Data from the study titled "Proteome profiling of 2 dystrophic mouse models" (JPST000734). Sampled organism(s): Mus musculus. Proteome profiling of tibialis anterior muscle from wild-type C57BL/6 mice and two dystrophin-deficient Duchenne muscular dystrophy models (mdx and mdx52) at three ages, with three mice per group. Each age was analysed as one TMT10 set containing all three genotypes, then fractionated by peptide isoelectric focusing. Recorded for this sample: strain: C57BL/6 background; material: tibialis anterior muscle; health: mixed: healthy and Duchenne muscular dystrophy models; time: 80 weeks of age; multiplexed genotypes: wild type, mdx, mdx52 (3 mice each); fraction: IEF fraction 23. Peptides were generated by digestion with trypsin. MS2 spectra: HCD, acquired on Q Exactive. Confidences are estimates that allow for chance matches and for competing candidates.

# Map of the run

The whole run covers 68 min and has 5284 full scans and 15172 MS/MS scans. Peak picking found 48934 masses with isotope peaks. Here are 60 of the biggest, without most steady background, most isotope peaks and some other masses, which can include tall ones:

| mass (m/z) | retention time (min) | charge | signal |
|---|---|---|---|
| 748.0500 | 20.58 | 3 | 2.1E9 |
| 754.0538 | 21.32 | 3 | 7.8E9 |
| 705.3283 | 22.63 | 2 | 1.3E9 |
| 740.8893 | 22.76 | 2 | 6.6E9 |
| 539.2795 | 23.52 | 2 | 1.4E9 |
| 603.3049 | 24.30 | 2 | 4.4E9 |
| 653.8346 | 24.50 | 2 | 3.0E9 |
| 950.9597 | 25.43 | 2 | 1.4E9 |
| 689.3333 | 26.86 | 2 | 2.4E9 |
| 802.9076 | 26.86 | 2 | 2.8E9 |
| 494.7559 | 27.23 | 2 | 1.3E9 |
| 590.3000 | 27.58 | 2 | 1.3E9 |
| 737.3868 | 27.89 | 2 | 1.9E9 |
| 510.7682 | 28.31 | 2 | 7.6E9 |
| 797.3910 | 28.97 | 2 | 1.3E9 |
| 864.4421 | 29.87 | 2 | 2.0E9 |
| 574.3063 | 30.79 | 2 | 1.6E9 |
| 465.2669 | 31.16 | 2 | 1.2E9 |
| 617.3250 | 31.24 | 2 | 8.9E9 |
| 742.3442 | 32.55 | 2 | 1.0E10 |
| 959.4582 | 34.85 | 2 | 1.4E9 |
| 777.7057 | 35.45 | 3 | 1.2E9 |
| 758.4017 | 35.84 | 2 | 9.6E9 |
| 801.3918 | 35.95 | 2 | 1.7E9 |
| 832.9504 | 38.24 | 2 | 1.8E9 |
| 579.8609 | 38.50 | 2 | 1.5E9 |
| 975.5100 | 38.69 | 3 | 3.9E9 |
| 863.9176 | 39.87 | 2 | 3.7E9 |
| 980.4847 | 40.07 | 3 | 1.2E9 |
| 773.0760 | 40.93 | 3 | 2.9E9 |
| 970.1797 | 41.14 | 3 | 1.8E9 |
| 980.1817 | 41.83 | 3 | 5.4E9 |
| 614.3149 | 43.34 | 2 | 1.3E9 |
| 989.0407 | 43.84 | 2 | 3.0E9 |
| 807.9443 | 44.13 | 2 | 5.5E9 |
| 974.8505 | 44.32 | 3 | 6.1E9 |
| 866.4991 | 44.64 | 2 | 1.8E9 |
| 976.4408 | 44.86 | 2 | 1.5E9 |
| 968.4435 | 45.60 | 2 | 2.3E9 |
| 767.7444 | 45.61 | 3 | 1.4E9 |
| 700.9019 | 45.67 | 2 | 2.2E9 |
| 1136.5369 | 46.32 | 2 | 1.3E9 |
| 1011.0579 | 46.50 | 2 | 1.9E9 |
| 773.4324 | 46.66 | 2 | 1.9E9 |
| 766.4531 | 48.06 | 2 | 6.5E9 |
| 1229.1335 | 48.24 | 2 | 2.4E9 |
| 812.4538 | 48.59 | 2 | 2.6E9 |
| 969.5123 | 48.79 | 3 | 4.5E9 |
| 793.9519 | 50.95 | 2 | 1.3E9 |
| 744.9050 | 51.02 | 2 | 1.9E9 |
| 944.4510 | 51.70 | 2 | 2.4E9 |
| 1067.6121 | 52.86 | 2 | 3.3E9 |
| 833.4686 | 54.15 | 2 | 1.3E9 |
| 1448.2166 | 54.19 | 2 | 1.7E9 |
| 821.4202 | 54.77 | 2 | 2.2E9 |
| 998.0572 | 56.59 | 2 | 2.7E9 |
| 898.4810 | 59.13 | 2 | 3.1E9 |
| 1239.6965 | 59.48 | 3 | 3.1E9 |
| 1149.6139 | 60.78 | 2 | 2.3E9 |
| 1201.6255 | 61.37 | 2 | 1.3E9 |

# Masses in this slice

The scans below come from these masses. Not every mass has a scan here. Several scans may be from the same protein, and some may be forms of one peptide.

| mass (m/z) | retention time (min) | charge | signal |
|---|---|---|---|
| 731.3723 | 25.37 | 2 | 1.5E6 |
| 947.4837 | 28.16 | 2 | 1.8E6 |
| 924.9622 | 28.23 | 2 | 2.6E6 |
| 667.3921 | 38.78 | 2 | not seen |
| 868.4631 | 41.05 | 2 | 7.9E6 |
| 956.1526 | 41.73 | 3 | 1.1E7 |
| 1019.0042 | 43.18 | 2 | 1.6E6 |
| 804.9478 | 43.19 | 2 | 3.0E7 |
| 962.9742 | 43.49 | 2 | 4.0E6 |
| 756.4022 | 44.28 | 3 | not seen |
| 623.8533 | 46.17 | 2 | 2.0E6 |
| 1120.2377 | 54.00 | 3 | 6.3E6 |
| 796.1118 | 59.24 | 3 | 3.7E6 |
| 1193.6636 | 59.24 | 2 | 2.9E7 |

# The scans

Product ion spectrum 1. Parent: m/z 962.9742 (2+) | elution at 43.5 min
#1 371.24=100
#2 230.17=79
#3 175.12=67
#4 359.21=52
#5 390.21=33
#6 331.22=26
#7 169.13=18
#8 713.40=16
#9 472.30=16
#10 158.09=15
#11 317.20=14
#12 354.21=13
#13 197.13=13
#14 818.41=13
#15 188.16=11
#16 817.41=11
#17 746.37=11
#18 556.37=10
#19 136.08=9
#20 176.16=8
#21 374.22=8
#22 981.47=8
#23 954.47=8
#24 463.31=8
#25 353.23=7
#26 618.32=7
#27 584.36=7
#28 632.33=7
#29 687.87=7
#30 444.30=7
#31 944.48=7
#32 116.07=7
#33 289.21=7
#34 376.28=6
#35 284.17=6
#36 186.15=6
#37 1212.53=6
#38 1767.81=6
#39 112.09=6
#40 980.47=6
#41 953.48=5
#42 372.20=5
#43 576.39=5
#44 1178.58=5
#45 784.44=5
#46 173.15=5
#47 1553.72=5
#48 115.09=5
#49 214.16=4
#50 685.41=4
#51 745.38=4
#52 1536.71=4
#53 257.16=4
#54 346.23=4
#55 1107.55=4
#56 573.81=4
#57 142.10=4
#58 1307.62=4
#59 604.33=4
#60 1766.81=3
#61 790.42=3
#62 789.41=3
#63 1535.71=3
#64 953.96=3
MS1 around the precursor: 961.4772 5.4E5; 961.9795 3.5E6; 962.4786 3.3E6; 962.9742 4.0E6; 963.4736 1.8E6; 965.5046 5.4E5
Best match: [TMT6plex]-SGPLEAC[Carbamidomethyl]YAELDQSR [90%]
From: Myotubularin-related protein 10 (Mtmr10, Q7TPM9)
Assignments: 175.12 is y1+; 390.21 is y3+; 618.32 is y5+; 818.41 is y7+; 981.47 is y8+; 1212.53 is y10+; 317.20 is b1+; 374.22 is b2+; 584.36 is b4+; 713.40 is b5+; 784.44 is b6+; 944.48 is b7+; 1107.55 is b8+; 1178.58 is b9+; 1307.62 is b10+; 1535.71 is b12+; 158.09 is y1-NH3+; 372.20 is y3-H2O+; 289.21 is a1+; 346.23 is a2+; 556.37 is a4+; 685.41 is a5+; 953.96 is precursor-H2O++; 954.47 is precursor-NH3++; 112.09 is imm. R-NH3; 136.08 is imm. Y; 230.17 is intact tag; 1536.71 is b12+ iso1

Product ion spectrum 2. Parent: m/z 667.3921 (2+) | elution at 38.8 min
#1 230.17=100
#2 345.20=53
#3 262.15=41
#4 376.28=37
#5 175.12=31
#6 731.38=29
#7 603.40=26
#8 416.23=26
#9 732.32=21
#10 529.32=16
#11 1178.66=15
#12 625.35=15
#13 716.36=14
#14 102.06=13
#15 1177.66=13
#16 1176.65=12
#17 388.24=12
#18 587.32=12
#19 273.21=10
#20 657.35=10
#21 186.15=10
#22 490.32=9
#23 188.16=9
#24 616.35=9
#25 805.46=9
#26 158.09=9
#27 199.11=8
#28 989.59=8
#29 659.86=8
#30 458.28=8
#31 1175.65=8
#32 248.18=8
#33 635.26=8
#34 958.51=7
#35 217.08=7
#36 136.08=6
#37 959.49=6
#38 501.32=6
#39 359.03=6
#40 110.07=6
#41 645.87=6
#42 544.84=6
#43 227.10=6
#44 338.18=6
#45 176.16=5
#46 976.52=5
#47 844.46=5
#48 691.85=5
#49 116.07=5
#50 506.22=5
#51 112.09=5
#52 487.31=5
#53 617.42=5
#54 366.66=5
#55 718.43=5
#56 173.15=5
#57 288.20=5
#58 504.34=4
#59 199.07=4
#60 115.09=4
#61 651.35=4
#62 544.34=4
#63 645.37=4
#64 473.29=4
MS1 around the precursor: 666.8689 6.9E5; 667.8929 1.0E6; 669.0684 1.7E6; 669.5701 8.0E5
Best match: [TMT6plex]-DALSDLNK[TMT6plex] [99%]
From: Fibronectin type III domain-containing protein 1 (Fndc1, A0A6I8MWX0)
Assignments: 376.28 is y1+; 490.32 is y2+; 603.40 is y3+; 718.43 is y4+; 805.46 is y5+; 989.59 is y7+; 345.20 is b1+; 416.23 is b2+; 529.32 is b3+; 616.35 is b4+; 731.38 is b5+; 844.46 is b6+; 958.51 is b7+; 473.29 is y2-NH3+; 388.24 is a2+; 501.32 is a3+; 230.17 is intact tag

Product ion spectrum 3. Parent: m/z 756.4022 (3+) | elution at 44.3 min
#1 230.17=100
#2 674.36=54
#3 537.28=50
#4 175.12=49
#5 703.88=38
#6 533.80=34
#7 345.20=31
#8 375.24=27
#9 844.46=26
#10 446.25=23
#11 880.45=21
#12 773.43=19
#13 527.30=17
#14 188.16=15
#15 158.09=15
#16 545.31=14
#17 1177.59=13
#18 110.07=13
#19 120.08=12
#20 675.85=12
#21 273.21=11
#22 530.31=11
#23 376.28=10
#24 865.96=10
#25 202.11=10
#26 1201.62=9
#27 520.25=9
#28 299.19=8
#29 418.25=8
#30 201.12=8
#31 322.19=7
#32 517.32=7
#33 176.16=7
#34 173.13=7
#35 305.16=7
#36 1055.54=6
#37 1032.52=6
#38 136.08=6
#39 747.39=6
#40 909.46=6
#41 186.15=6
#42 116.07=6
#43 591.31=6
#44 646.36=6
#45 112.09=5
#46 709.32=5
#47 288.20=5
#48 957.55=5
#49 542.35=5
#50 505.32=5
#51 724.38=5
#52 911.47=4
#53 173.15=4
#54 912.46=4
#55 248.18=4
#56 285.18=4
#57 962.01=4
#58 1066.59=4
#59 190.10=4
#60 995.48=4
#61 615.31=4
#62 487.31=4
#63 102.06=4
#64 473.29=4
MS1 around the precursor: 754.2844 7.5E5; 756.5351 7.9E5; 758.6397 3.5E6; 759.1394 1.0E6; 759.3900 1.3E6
Best match: [TMT6plex]-DTVEVALEDK[TMT6plex]GDNTFR [99%]
From: Filamin-C (Flnc, Q8VHX6)
Assignments: 175.12 is y1+; 322.19 is y2+; 537.28 is y4+; 709.32 is y6+; 1066.59 is y7+; 533.80 is y7++; 591.31 is y8++; 911.47 is y14++; 962.01 is y15++; 345.20 is b1+; 446.25 is b2+; 545.31 is b3+; 674.36 is b4+; 773.43 is b5+; 844.46 is b6+; 957.55 is b7+; 1201.62 is b9+; 865.96 is b12++; 158.09 is y1-NH3+; 305.16 is y2-NH3+; 520.25 is y4-NH3+; 527.30 is b3-H2O+; 418.25 is a2+; 517.32 is a3+; 646.36 is a4+; 173.13 is int TV-CO; 201.12 is int TV; 473.29 is int DK[TMT6plex]; 530.31 is int DK[TMT6plex]G; 102.06 is imm. E; 112.09 is imm. R-NH3; 120.08 is imm. F; 230.17 is intact tag

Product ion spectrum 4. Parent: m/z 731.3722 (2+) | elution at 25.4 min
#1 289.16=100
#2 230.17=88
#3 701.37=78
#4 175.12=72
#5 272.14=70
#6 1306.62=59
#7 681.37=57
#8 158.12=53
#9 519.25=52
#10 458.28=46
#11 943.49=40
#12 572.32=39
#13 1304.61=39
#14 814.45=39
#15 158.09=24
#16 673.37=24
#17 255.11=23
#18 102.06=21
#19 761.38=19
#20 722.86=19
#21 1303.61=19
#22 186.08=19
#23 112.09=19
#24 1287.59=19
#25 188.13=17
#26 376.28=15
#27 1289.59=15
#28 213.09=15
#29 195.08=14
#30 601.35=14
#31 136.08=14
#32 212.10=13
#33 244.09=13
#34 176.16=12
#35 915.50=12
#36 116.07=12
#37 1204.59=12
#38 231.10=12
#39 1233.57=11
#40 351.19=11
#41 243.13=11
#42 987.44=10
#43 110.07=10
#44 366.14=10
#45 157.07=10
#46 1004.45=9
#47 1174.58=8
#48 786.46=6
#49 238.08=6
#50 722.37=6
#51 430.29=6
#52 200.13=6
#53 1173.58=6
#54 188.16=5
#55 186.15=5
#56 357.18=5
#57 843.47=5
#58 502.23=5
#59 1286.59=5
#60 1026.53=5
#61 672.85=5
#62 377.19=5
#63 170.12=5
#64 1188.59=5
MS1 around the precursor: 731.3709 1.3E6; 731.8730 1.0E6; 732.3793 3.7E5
Best match: [TMT6plex]-K[Succinyl]NELETENR [90%]
From: Protein Hook homolog 3 (Hook3, Q8BUK6)
Assignments: 175.12 is y1+; 289.16 is y2+; 519.25 is y4+; 761.38 is y6+; 458.28 is b1+; 572.32 is b2+; 701.37 is b3+; 814.45 is b4+; 943.49 is b5+; 1173.58 is b7+; 158.09 is y1-NH3+; 272.14 is y2-NH3+; 502.23 is y4-NH3+; 987.44 is y8-NH3+; 1026.53 is b6-H2O+; 430.29 is a1+; 673.37 is a3+; 786.46 is a4+; 915.50 is a5+; 722.37 is precursor-H2O++; 722.86 is precursor-NH3++; 213.09 is int ET-H2O; 231.10 is int ET; 243.13 is int EL; 244.09 is int NE; 357.18 is int NEL; 102.06 is imm. E; 112.09 is imm. R-NH3; 230.17 is intact tag; 1174.58 is b7+ iso1

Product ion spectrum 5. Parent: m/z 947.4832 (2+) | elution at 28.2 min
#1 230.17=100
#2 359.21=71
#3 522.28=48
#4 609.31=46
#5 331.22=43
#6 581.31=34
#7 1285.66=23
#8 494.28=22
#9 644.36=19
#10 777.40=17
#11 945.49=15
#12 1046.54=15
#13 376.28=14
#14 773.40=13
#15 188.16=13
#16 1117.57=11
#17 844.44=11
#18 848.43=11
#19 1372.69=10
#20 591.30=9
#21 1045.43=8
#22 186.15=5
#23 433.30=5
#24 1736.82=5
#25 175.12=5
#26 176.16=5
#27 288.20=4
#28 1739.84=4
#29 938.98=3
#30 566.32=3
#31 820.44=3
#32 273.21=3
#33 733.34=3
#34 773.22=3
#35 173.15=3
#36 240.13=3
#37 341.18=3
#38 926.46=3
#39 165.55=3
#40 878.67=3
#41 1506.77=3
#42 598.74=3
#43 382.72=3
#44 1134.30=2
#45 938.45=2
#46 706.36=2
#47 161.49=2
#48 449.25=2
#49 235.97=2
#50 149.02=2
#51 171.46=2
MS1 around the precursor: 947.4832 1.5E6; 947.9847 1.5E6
Best match: [TMT6plex]-EYSPAATTAEN[Ammonia-loss]GGGK[TMT6plex] [70%]
From: Sodium/potassium-transporting ATPase subunit alpha-2 (Atp1a2, Q6PIE5), if the peptide is right
Assignments: 376.28 is y1+; 433.30 is y2+; 644.36 is y5+; 773.40 is y6+; 844.44 is y7+; 945.49 is y8+; 1046.54 is y9+; 1117.57 is y10+; 1285.66 is y12+; 1372.69 is y13+; 359.21 is b1+; 522.28 is b2+; 609.31 is b3+; 706.36 is b4+; 777.40 is b5+; 848.43 is b6+; 591.30 is b3-H2O+; 331.22 is a1+; 494.28 is a2+; 581.31 is a3+; 820.44 is a6+; 938.98 is precursor-NH3++; 240.13 is int PAA; 341.18 is int PAAT; 230.17 is intact tag

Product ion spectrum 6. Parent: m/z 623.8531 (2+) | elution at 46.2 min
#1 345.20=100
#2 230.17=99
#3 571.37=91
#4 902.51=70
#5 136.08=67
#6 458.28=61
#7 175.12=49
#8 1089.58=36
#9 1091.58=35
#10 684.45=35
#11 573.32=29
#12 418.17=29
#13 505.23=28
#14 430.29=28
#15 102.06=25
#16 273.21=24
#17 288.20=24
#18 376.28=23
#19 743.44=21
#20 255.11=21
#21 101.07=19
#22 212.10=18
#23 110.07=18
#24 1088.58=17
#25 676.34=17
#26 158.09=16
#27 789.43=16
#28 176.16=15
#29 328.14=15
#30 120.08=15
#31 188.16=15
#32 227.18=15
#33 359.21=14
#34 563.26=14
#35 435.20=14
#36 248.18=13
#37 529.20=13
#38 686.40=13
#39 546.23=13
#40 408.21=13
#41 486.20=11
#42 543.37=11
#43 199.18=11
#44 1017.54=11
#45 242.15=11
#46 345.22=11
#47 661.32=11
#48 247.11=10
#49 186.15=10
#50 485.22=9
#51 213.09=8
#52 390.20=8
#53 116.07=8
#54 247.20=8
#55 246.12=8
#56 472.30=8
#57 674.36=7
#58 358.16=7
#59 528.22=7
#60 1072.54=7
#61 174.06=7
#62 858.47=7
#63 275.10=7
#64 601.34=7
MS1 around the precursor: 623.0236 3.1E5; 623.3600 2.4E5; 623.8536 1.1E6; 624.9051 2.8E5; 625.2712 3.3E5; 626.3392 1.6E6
Best match: [TMT6plex]-DILIQYD[Dehydrated]R [90%]
From: Small ribosomal subunit protein uS9 (Rps16, P14131)
Assignments: 175.12 is y1+; 435.20 is y3+; 563.26 is y4+; 676.34 is y5+; 789.43 is y6+; 902.51 is y7+; 345.20 is b1+; 458.28 is b2+; 571.37 is b3+; 684.45 is b4+; 158.09 is y1-NH3+; 255.11 is y2-NH3+; 418.17 is y3-NH3+; 546.23 is y4-NH3+; 430.29 is a2+; 543.37 is a3+; 199.18 is int IL-CO; 227.18 is int IL; 242.15 is int IQ; 101.07 is imm. Q; 136.08 is imm. Y; 230.17 is intact tag

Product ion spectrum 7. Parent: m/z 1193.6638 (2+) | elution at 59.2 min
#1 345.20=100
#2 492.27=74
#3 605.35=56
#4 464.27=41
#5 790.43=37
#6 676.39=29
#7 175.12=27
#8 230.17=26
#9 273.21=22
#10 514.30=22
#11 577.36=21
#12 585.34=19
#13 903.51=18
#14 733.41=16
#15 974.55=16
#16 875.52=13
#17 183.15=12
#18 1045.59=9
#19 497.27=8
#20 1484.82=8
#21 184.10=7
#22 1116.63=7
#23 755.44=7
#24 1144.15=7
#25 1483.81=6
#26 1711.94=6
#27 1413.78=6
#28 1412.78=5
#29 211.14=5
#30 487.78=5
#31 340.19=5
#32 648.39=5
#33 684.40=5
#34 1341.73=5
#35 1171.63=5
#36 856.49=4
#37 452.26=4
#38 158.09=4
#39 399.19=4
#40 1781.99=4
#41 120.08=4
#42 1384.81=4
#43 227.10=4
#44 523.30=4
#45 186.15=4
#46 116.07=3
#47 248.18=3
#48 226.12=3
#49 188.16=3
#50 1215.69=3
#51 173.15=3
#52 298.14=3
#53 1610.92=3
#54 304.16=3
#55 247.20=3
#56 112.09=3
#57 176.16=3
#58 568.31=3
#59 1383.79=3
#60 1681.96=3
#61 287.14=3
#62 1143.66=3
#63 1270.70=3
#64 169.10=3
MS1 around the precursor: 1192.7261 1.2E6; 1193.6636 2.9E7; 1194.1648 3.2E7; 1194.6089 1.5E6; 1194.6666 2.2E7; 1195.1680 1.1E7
Best match: [TMT6plex]-DFLAGGIAAAVSK[Succinyl]TAVAPIER [90%]
From: ADP/ATP translocase 1 (Slc25a4, P48962)
Assignments: 175.12 is y1+; 304.16 is y2+; 514.30 is y4+; 585.34 is y5+; 684.40 is y6+; 755.44 is y7+; 856.49 is y8+; 1171.63 is y10+; 1270.70 is y11+; 1341.73 is y12+; 1412.78 is y13+; 1483.81 is y14+; 345.20 is b1+; 492.27 is b2+; 605.35 is b3+; 676.39 is b4+; 733.41 is b5+; 790.43 is b6+; 903.51 is b7+; 974.55 is b8+; 1045.59 is b9+; 1116.63 is b10+; 1215.69 is b11+; 158.09 is y1-NH3+; 287.14 is y2-NH3+; 497.27 is y4-NH3+; 568.31 is y5-NH3+; 464.27 is a2+; 577.36 is a3+; 648.39 is a4+; 875.52 is a7+; 169.10 is int AP; 183.15 is int PI-CO; 211.14 is int PI; 340.19 is int PIE; 112.09 is imm. R-NH3; 120.08 is imm. F; 230.17 is intact tag; 1413.78 is y13+ iso1; 1484.82 is y14+ iso1

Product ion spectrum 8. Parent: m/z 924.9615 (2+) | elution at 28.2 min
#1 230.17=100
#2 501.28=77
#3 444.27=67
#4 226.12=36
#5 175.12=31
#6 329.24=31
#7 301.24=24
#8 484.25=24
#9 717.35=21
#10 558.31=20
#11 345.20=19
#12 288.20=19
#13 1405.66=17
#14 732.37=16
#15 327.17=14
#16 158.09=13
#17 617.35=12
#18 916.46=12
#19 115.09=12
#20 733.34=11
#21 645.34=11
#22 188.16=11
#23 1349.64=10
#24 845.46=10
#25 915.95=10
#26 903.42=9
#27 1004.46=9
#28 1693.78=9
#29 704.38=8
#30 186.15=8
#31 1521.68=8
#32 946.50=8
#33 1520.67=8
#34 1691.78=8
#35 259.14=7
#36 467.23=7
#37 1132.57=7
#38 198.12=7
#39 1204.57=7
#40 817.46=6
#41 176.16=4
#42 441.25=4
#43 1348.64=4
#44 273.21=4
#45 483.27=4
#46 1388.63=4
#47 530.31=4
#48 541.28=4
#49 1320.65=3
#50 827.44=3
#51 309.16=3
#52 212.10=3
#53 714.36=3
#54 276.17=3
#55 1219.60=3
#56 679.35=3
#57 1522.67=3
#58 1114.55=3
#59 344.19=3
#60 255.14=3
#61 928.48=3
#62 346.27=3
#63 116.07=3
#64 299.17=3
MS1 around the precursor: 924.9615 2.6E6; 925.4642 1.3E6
Best match: [TMT6plex]-VDNSSLTGESEPQTR [99%]
From: Sodium/potassium-transporting ATPase subunit alpha-2 (Atp1a2, Q6PIE5) (or a close relative)
Assignments: 175.12 is y1+; 276.17 is y2+; 501.28 is y4+; 717.35 is y6+; 903.42 is y8+; 1004.46 is y9+; 1204.57 is y11+; 1405.66 is y13+; 1520.67 is y14+; 329.24 is b1+; 444.27 is b2+; 558.31 is b3+; 645.34 is b4+; 732.37 is b5+; 845.46 is b6+; 946.50 is b7+; 1132.57 is b9+; 1219.60 is b10+; 1348.64 is b11+; 158.09 is y1-NH3+; 259.14 is y2-NH3+; 483.27 is y4-H2O+; 484.25 is y4-NH3+; 1388.63 is y13-NH3+; 541.28 is b3-NH3+; 714.36 is b5-H2O+; 827.44 is b6-H2O+; 1114.55 is b9-H2O+; 301.24 is a1+; 530.31 is a3+; 617.35 is a4+; 704.38 is a5+; 817.46 is a6+; 1320.65 is a11+; 915.95 is precursor-H2O++; 198.12 is int PQ-CO; 226.12 is int PQ; 309.16 is int PQT-H2O; 327.17 is int PQT; 230.17 is intact tag; 916.46 is precursor-H2O++ iso1; 1521.68 is y14+ iso1

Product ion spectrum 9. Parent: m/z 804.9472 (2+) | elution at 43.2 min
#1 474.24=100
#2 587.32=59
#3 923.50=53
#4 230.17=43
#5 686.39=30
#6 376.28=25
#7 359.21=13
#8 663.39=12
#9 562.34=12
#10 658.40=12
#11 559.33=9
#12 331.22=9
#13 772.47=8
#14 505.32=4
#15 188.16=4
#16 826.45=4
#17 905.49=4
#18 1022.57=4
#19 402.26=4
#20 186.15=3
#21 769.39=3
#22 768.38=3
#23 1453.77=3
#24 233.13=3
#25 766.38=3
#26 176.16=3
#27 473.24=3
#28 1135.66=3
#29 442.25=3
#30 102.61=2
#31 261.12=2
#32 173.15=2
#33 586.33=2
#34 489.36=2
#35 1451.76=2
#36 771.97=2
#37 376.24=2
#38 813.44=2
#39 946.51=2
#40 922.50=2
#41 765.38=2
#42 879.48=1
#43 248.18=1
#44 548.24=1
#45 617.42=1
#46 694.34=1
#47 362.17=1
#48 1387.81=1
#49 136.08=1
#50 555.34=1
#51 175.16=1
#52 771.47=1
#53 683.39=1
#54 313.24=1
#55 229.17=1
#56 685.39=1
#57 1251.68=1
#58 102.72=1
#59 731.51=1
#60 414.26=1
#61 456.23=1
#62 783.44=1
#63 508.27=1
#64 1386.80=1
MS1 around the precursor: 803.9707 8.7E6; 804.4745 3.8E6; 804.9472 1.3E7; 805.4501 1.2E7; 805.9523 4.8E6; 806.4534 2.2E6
Best match: [TMT6plex]-EDLVPYTGEK[TMT6plex] [99%]
From: Tropomodulin-1 (Tmod1, P49813)
Assignments: 376.28 is y1+; 505.32 is y2+; 562.34 is y3+; 663.39 is y4+; 826.45 is y5+; 923.50 is y6+; 1022.57 is y7+; 1135.66 is y8+; 359.21 is b1+; 474.24 is b2+; 587.32 is b3+; 686.39 is b4+; 783.44 is b5+; 946.51 is b6+; 905.49 is y6-H2O+; 456.23 is b2-H2O+; 331.22 is a1+; 559.33 is a3+; 658.40 is a4+; 233.13 is int PY-CO; 261.12 is int PY; 362.17 is int PYT; 548.24 is int PYTGE; 136.08 is imm. Y; 230.17 is intact tag

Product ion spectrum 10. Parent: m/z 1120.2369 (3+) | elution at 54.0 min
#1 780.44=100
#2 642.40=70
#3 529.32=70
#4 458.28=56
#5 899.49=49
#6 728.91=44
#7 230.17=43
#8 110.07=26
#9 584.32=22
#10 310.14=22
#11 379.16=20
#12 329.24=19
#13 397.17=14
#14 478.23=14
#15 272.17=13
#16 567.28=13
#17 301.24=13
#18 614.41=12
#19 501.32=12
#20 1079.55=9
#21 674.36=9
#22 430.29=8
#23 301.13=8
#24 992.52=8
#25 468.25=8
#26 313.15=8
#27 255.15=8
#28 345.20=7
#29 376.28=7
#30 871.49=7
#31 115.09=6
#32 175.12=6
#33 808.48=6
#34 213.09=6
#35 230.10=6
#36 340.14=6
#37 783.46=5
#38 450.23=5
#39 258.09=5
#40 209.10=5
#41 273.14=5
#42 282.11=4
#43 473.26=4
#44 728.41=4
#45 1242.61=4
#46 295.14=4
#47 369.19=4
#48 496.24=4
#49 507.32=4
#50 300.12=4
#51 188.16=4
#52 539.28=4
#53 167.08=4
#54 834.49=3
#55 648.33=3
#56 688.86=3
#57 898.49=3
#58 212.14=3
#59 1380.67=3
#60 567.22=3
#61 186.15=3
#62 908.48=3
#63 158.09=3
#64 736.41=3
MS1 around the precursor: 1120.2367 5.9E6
Best match: [TMT6plex]-VEALPC[Carbamidomethyl]PPDSVALLDTAHYSPDPVPTNPR isolated at M+1 [90%]
From: Transforming, acidic coiled-coil containing protein 2 (Tacc2, E9Q8T1)
Assignments: 175.12 is y1+; 272.17 is y2+; 584.32 is y5+; 780.44 is y7+; 992.52 is y9+; 1079.55 is y10+; 1242.61 is y11+; 329.24 is b1+; 458.28 is b2+; 529.32 is b3+; 642.40 is b4+; 899.49 is b6+; 158.09 is y1-NH3+; 255.15 is y2-NH3+; 369.19 is y3-NH3+; 301.24 is a1+; 430.29 is a2+; 501.32 is a3+; 614.41 is a4+; 871.49 is a6+; 209.10 is int AH; 213.09 is int PD; 230.10 is int PC[Carbamidomethyl]-CO; 258.09 is int PC[Carbamidomethyl]; 273.14 is int HY-CO; 282.11 is int PDS-H2O; 295.14 is int PTN-H2O; 300.12 is int PDS; 301.13 is int HY; 310.14 is int PPD; 313.15 is int PTN; 397.17 is int PPDS; 496.24 is int PPDSV; 567.22 is int PC[Carbamidomethyl]PPD; 567.28 is int PPDSVA; 110.07 is imm. H; 230.17 is intact tag

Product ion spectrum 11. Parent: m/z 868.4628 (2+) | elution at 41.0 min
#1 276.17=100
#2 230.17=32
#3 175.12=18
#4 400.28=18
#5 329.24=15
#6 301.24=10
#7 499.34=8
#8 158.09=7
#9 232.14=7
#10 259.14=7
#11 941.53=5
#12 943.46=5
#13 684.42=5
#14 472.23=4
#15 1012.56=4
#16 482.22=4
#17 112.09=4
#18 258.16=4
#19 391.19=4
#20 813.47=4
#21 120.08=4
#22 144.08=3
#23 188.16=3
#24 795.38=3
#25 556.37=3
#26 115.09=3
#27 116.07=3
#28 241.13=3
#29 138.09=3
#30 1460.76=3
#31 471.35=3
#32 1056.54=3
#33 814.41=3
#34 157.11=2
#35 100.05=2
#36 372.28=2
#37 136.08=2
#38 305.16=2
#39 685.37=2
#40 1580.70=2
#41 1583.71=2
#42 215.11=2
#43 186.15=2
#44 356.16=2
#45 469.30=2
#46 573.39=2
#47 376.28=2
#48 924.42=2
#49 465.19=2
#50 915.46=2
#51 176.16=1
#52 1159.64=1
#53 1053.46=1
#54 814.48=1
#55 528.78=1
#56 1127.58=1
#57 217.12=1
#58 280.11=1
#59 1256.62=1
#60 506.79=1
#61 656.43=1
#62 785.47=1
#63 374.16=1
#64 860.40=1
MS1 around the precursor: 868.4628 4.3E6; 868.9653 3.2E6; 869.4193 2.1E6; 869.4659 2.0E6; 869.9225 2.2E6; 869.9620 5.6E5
Best match: [TMT6plex]-VAVGQEQAFSVN[Deamidated]TR [99%]
From: Filamin-C (Flnc, Q8VHX6)
Assignments: 175.12 is y1+; 276.17 is y2+; 391.19 is y3+; 329.24 is b1+; 400.28 is b2+; 499.34 is b3+; 556.37 is b4+; 684.42 is b5+; 813.47 is b6+; 941.53 is b7+; 1012.56 is b8+; 1159.64 is b9+; 1460.76 is b12+; 157.11 is y1-H2O+; 158.09 is y1-NH3+; 258.16 is y2-H2O+; 259.14 is y2-NH3+; 374.16 is y3-NH3+; 301.24 is a1+; 372.28 is a2+; 471.35 is a3+; 656.43 is a5+; 785.47 is a6+; 112.09 is imm. R-NH3; 120.08 is imm. F; 230.17 is intact tag

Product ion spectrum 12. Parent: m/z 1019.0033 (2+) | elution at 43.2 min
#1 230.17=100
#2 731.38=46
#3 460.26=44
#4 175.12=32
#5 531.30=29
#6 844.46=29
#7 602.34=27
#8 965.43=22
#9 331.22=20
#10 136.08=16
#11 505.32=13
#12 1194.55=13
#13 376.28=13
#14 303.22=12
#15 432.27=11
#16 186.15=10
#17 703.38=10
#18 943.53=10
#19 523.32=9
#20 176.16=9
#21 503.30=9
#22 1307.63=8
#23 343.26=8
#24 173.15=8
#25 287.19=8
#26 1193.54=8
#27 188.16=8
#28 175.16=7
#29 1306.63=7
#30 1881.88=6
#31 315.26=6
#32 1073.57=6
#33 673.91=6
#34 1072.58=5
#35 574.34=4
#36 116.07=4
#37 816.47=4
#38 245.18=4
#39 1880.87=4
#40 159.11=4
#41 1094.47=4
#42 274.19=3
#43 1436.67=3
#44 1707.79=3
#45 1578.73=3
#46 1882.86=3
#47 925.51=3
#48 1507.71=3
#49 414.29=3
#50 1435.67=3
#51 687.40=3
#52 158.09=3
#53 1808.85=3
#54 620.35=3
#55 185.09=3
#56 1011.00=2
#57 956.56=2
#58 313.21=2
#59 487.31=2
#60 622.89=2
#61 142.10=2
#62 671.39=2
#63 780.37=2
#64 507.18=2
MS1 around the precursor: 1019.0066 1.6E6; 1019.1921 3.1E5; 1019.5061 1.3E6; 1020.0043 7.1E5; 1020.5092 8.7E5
Best match: [TMT6plex]-TEAAEIVEGED[Dehydrated]SAYSVR [60%] or [TMT6plex]-TEAAEIVEGEDS[Dehydrated]AYSVR [10%] or [TMT6plex]-TEAAEIVEGEDSAYS[Dehydrated]VR [10%] or [TMT6plex]-TEAAEIVEGE[Dehydrated]DSAYSVR [5%]
From: Filamin-C (Flnc, Q8VHX6)
Assignments for the leading candidate: 175.12 is y1+; 274.19 is y2+; 965.43 is y9+; 1094.47 is y10+; 1193.54 is y11+; 1306.63 is y12+; 1435.67 is y13+; 331.22 is b1+; 460.26 is b2+; 531.30 is b3+; 602.34 is b4+; 731.38 is b5+; 844.46 is b6+; 943.53 is b7+; 1072.58 is b8+; 158.09 is y1-NH3+; 780.37 is y15-H2O++; 925.51 is b7-H2O+; 303.22 is a1+; 432.27 is a2+; 503.30 is a3+; 574.34 is a4+; 703.38 is a5+; 816.47 is a6+; 136.08 is imm. Y; 230.17 is intact tag; 1073.57 is b8+ iso1; 1307.63 is y12+ iso1; 1436.67 is y13+ iso1

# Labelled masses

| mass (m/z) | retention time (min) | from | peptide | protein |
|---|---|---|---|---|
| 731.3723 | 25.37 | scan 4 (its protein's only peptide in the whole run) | [TMT6plex]-K[Succinyl]NELETENR | Hook3 (rests on one peptide) |
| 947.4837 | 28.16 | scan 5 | [TMT6plex]-EYSPAATTAEN[Ammonia-loss]GGGK[TMT6plex] (uncertain) | Atp1a2, if the peptide is right |
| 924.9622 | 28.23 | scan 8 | [TMT6plex]-VDNSSLTGESEPQTR | Atp1a2 (or a close relative) |
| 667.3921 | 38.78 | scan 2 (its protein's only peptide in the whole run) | [TMT6plex]-DALSDLNK[TMT6plex] | Fndc1 (rests on one peptide) |
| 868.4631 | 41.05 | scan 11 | [TMT6plex]-VAVGQEQAFSVN[Deamidated]TR | Flnc |
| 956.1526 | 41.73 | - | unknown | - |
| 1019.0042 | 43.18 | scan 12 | [TMT6plex]-TEAAEIVEGED[Dehydrated]SAYSVR (site uncertain) | Flnc |
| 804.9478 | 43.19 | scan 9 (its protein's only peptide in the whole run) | [TMT6plex]-EDLVPYTGEK[TMT6plex] | Tmod1 (rests on one peptide) |
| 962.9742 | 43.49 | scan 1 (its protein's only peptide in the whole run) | [TMT6plex]-SGPLEAC[Carbamidomethyl]YAELDQSR | Mtmr10 (rests on one peptide) |
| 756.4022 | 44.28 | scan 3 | [TMT6plex]-DTVEVALEDK[TMT6plex]GDNTFR | Flnc |
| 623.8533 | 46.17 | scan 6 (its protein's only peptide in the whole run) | [TMT6plex]-DILIQYD[Dehydrated]R | Rps16 (rests on one peptide) |
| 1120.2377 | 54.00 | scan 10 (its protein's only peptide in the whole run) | [TMT6plex]-VEALPC[Carbamidomethyl]PPDSVALLDTAHYSPDPVPTNPR isolated at M+1 | Tacc2 (rests on one peptide) |
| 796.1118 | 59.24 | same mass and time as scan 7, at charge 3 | [TMT6plex]-DFLAGGIAAAVSK[Succinyl]TAVAPIER | Slc25a4 |
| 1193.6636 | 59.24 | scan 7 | [TMT6plex]-DFLAGGIAAAVSK[Succinyl]TAVAPIER | Slc25a4 |

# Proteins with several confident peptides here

- Scans 3, 11 and 12: 3 peptides of Filamin-C (Flnc, Q8VHX6). These scans cover residues 423-438, 979-992 and 2262-2278 of its 2726 residues.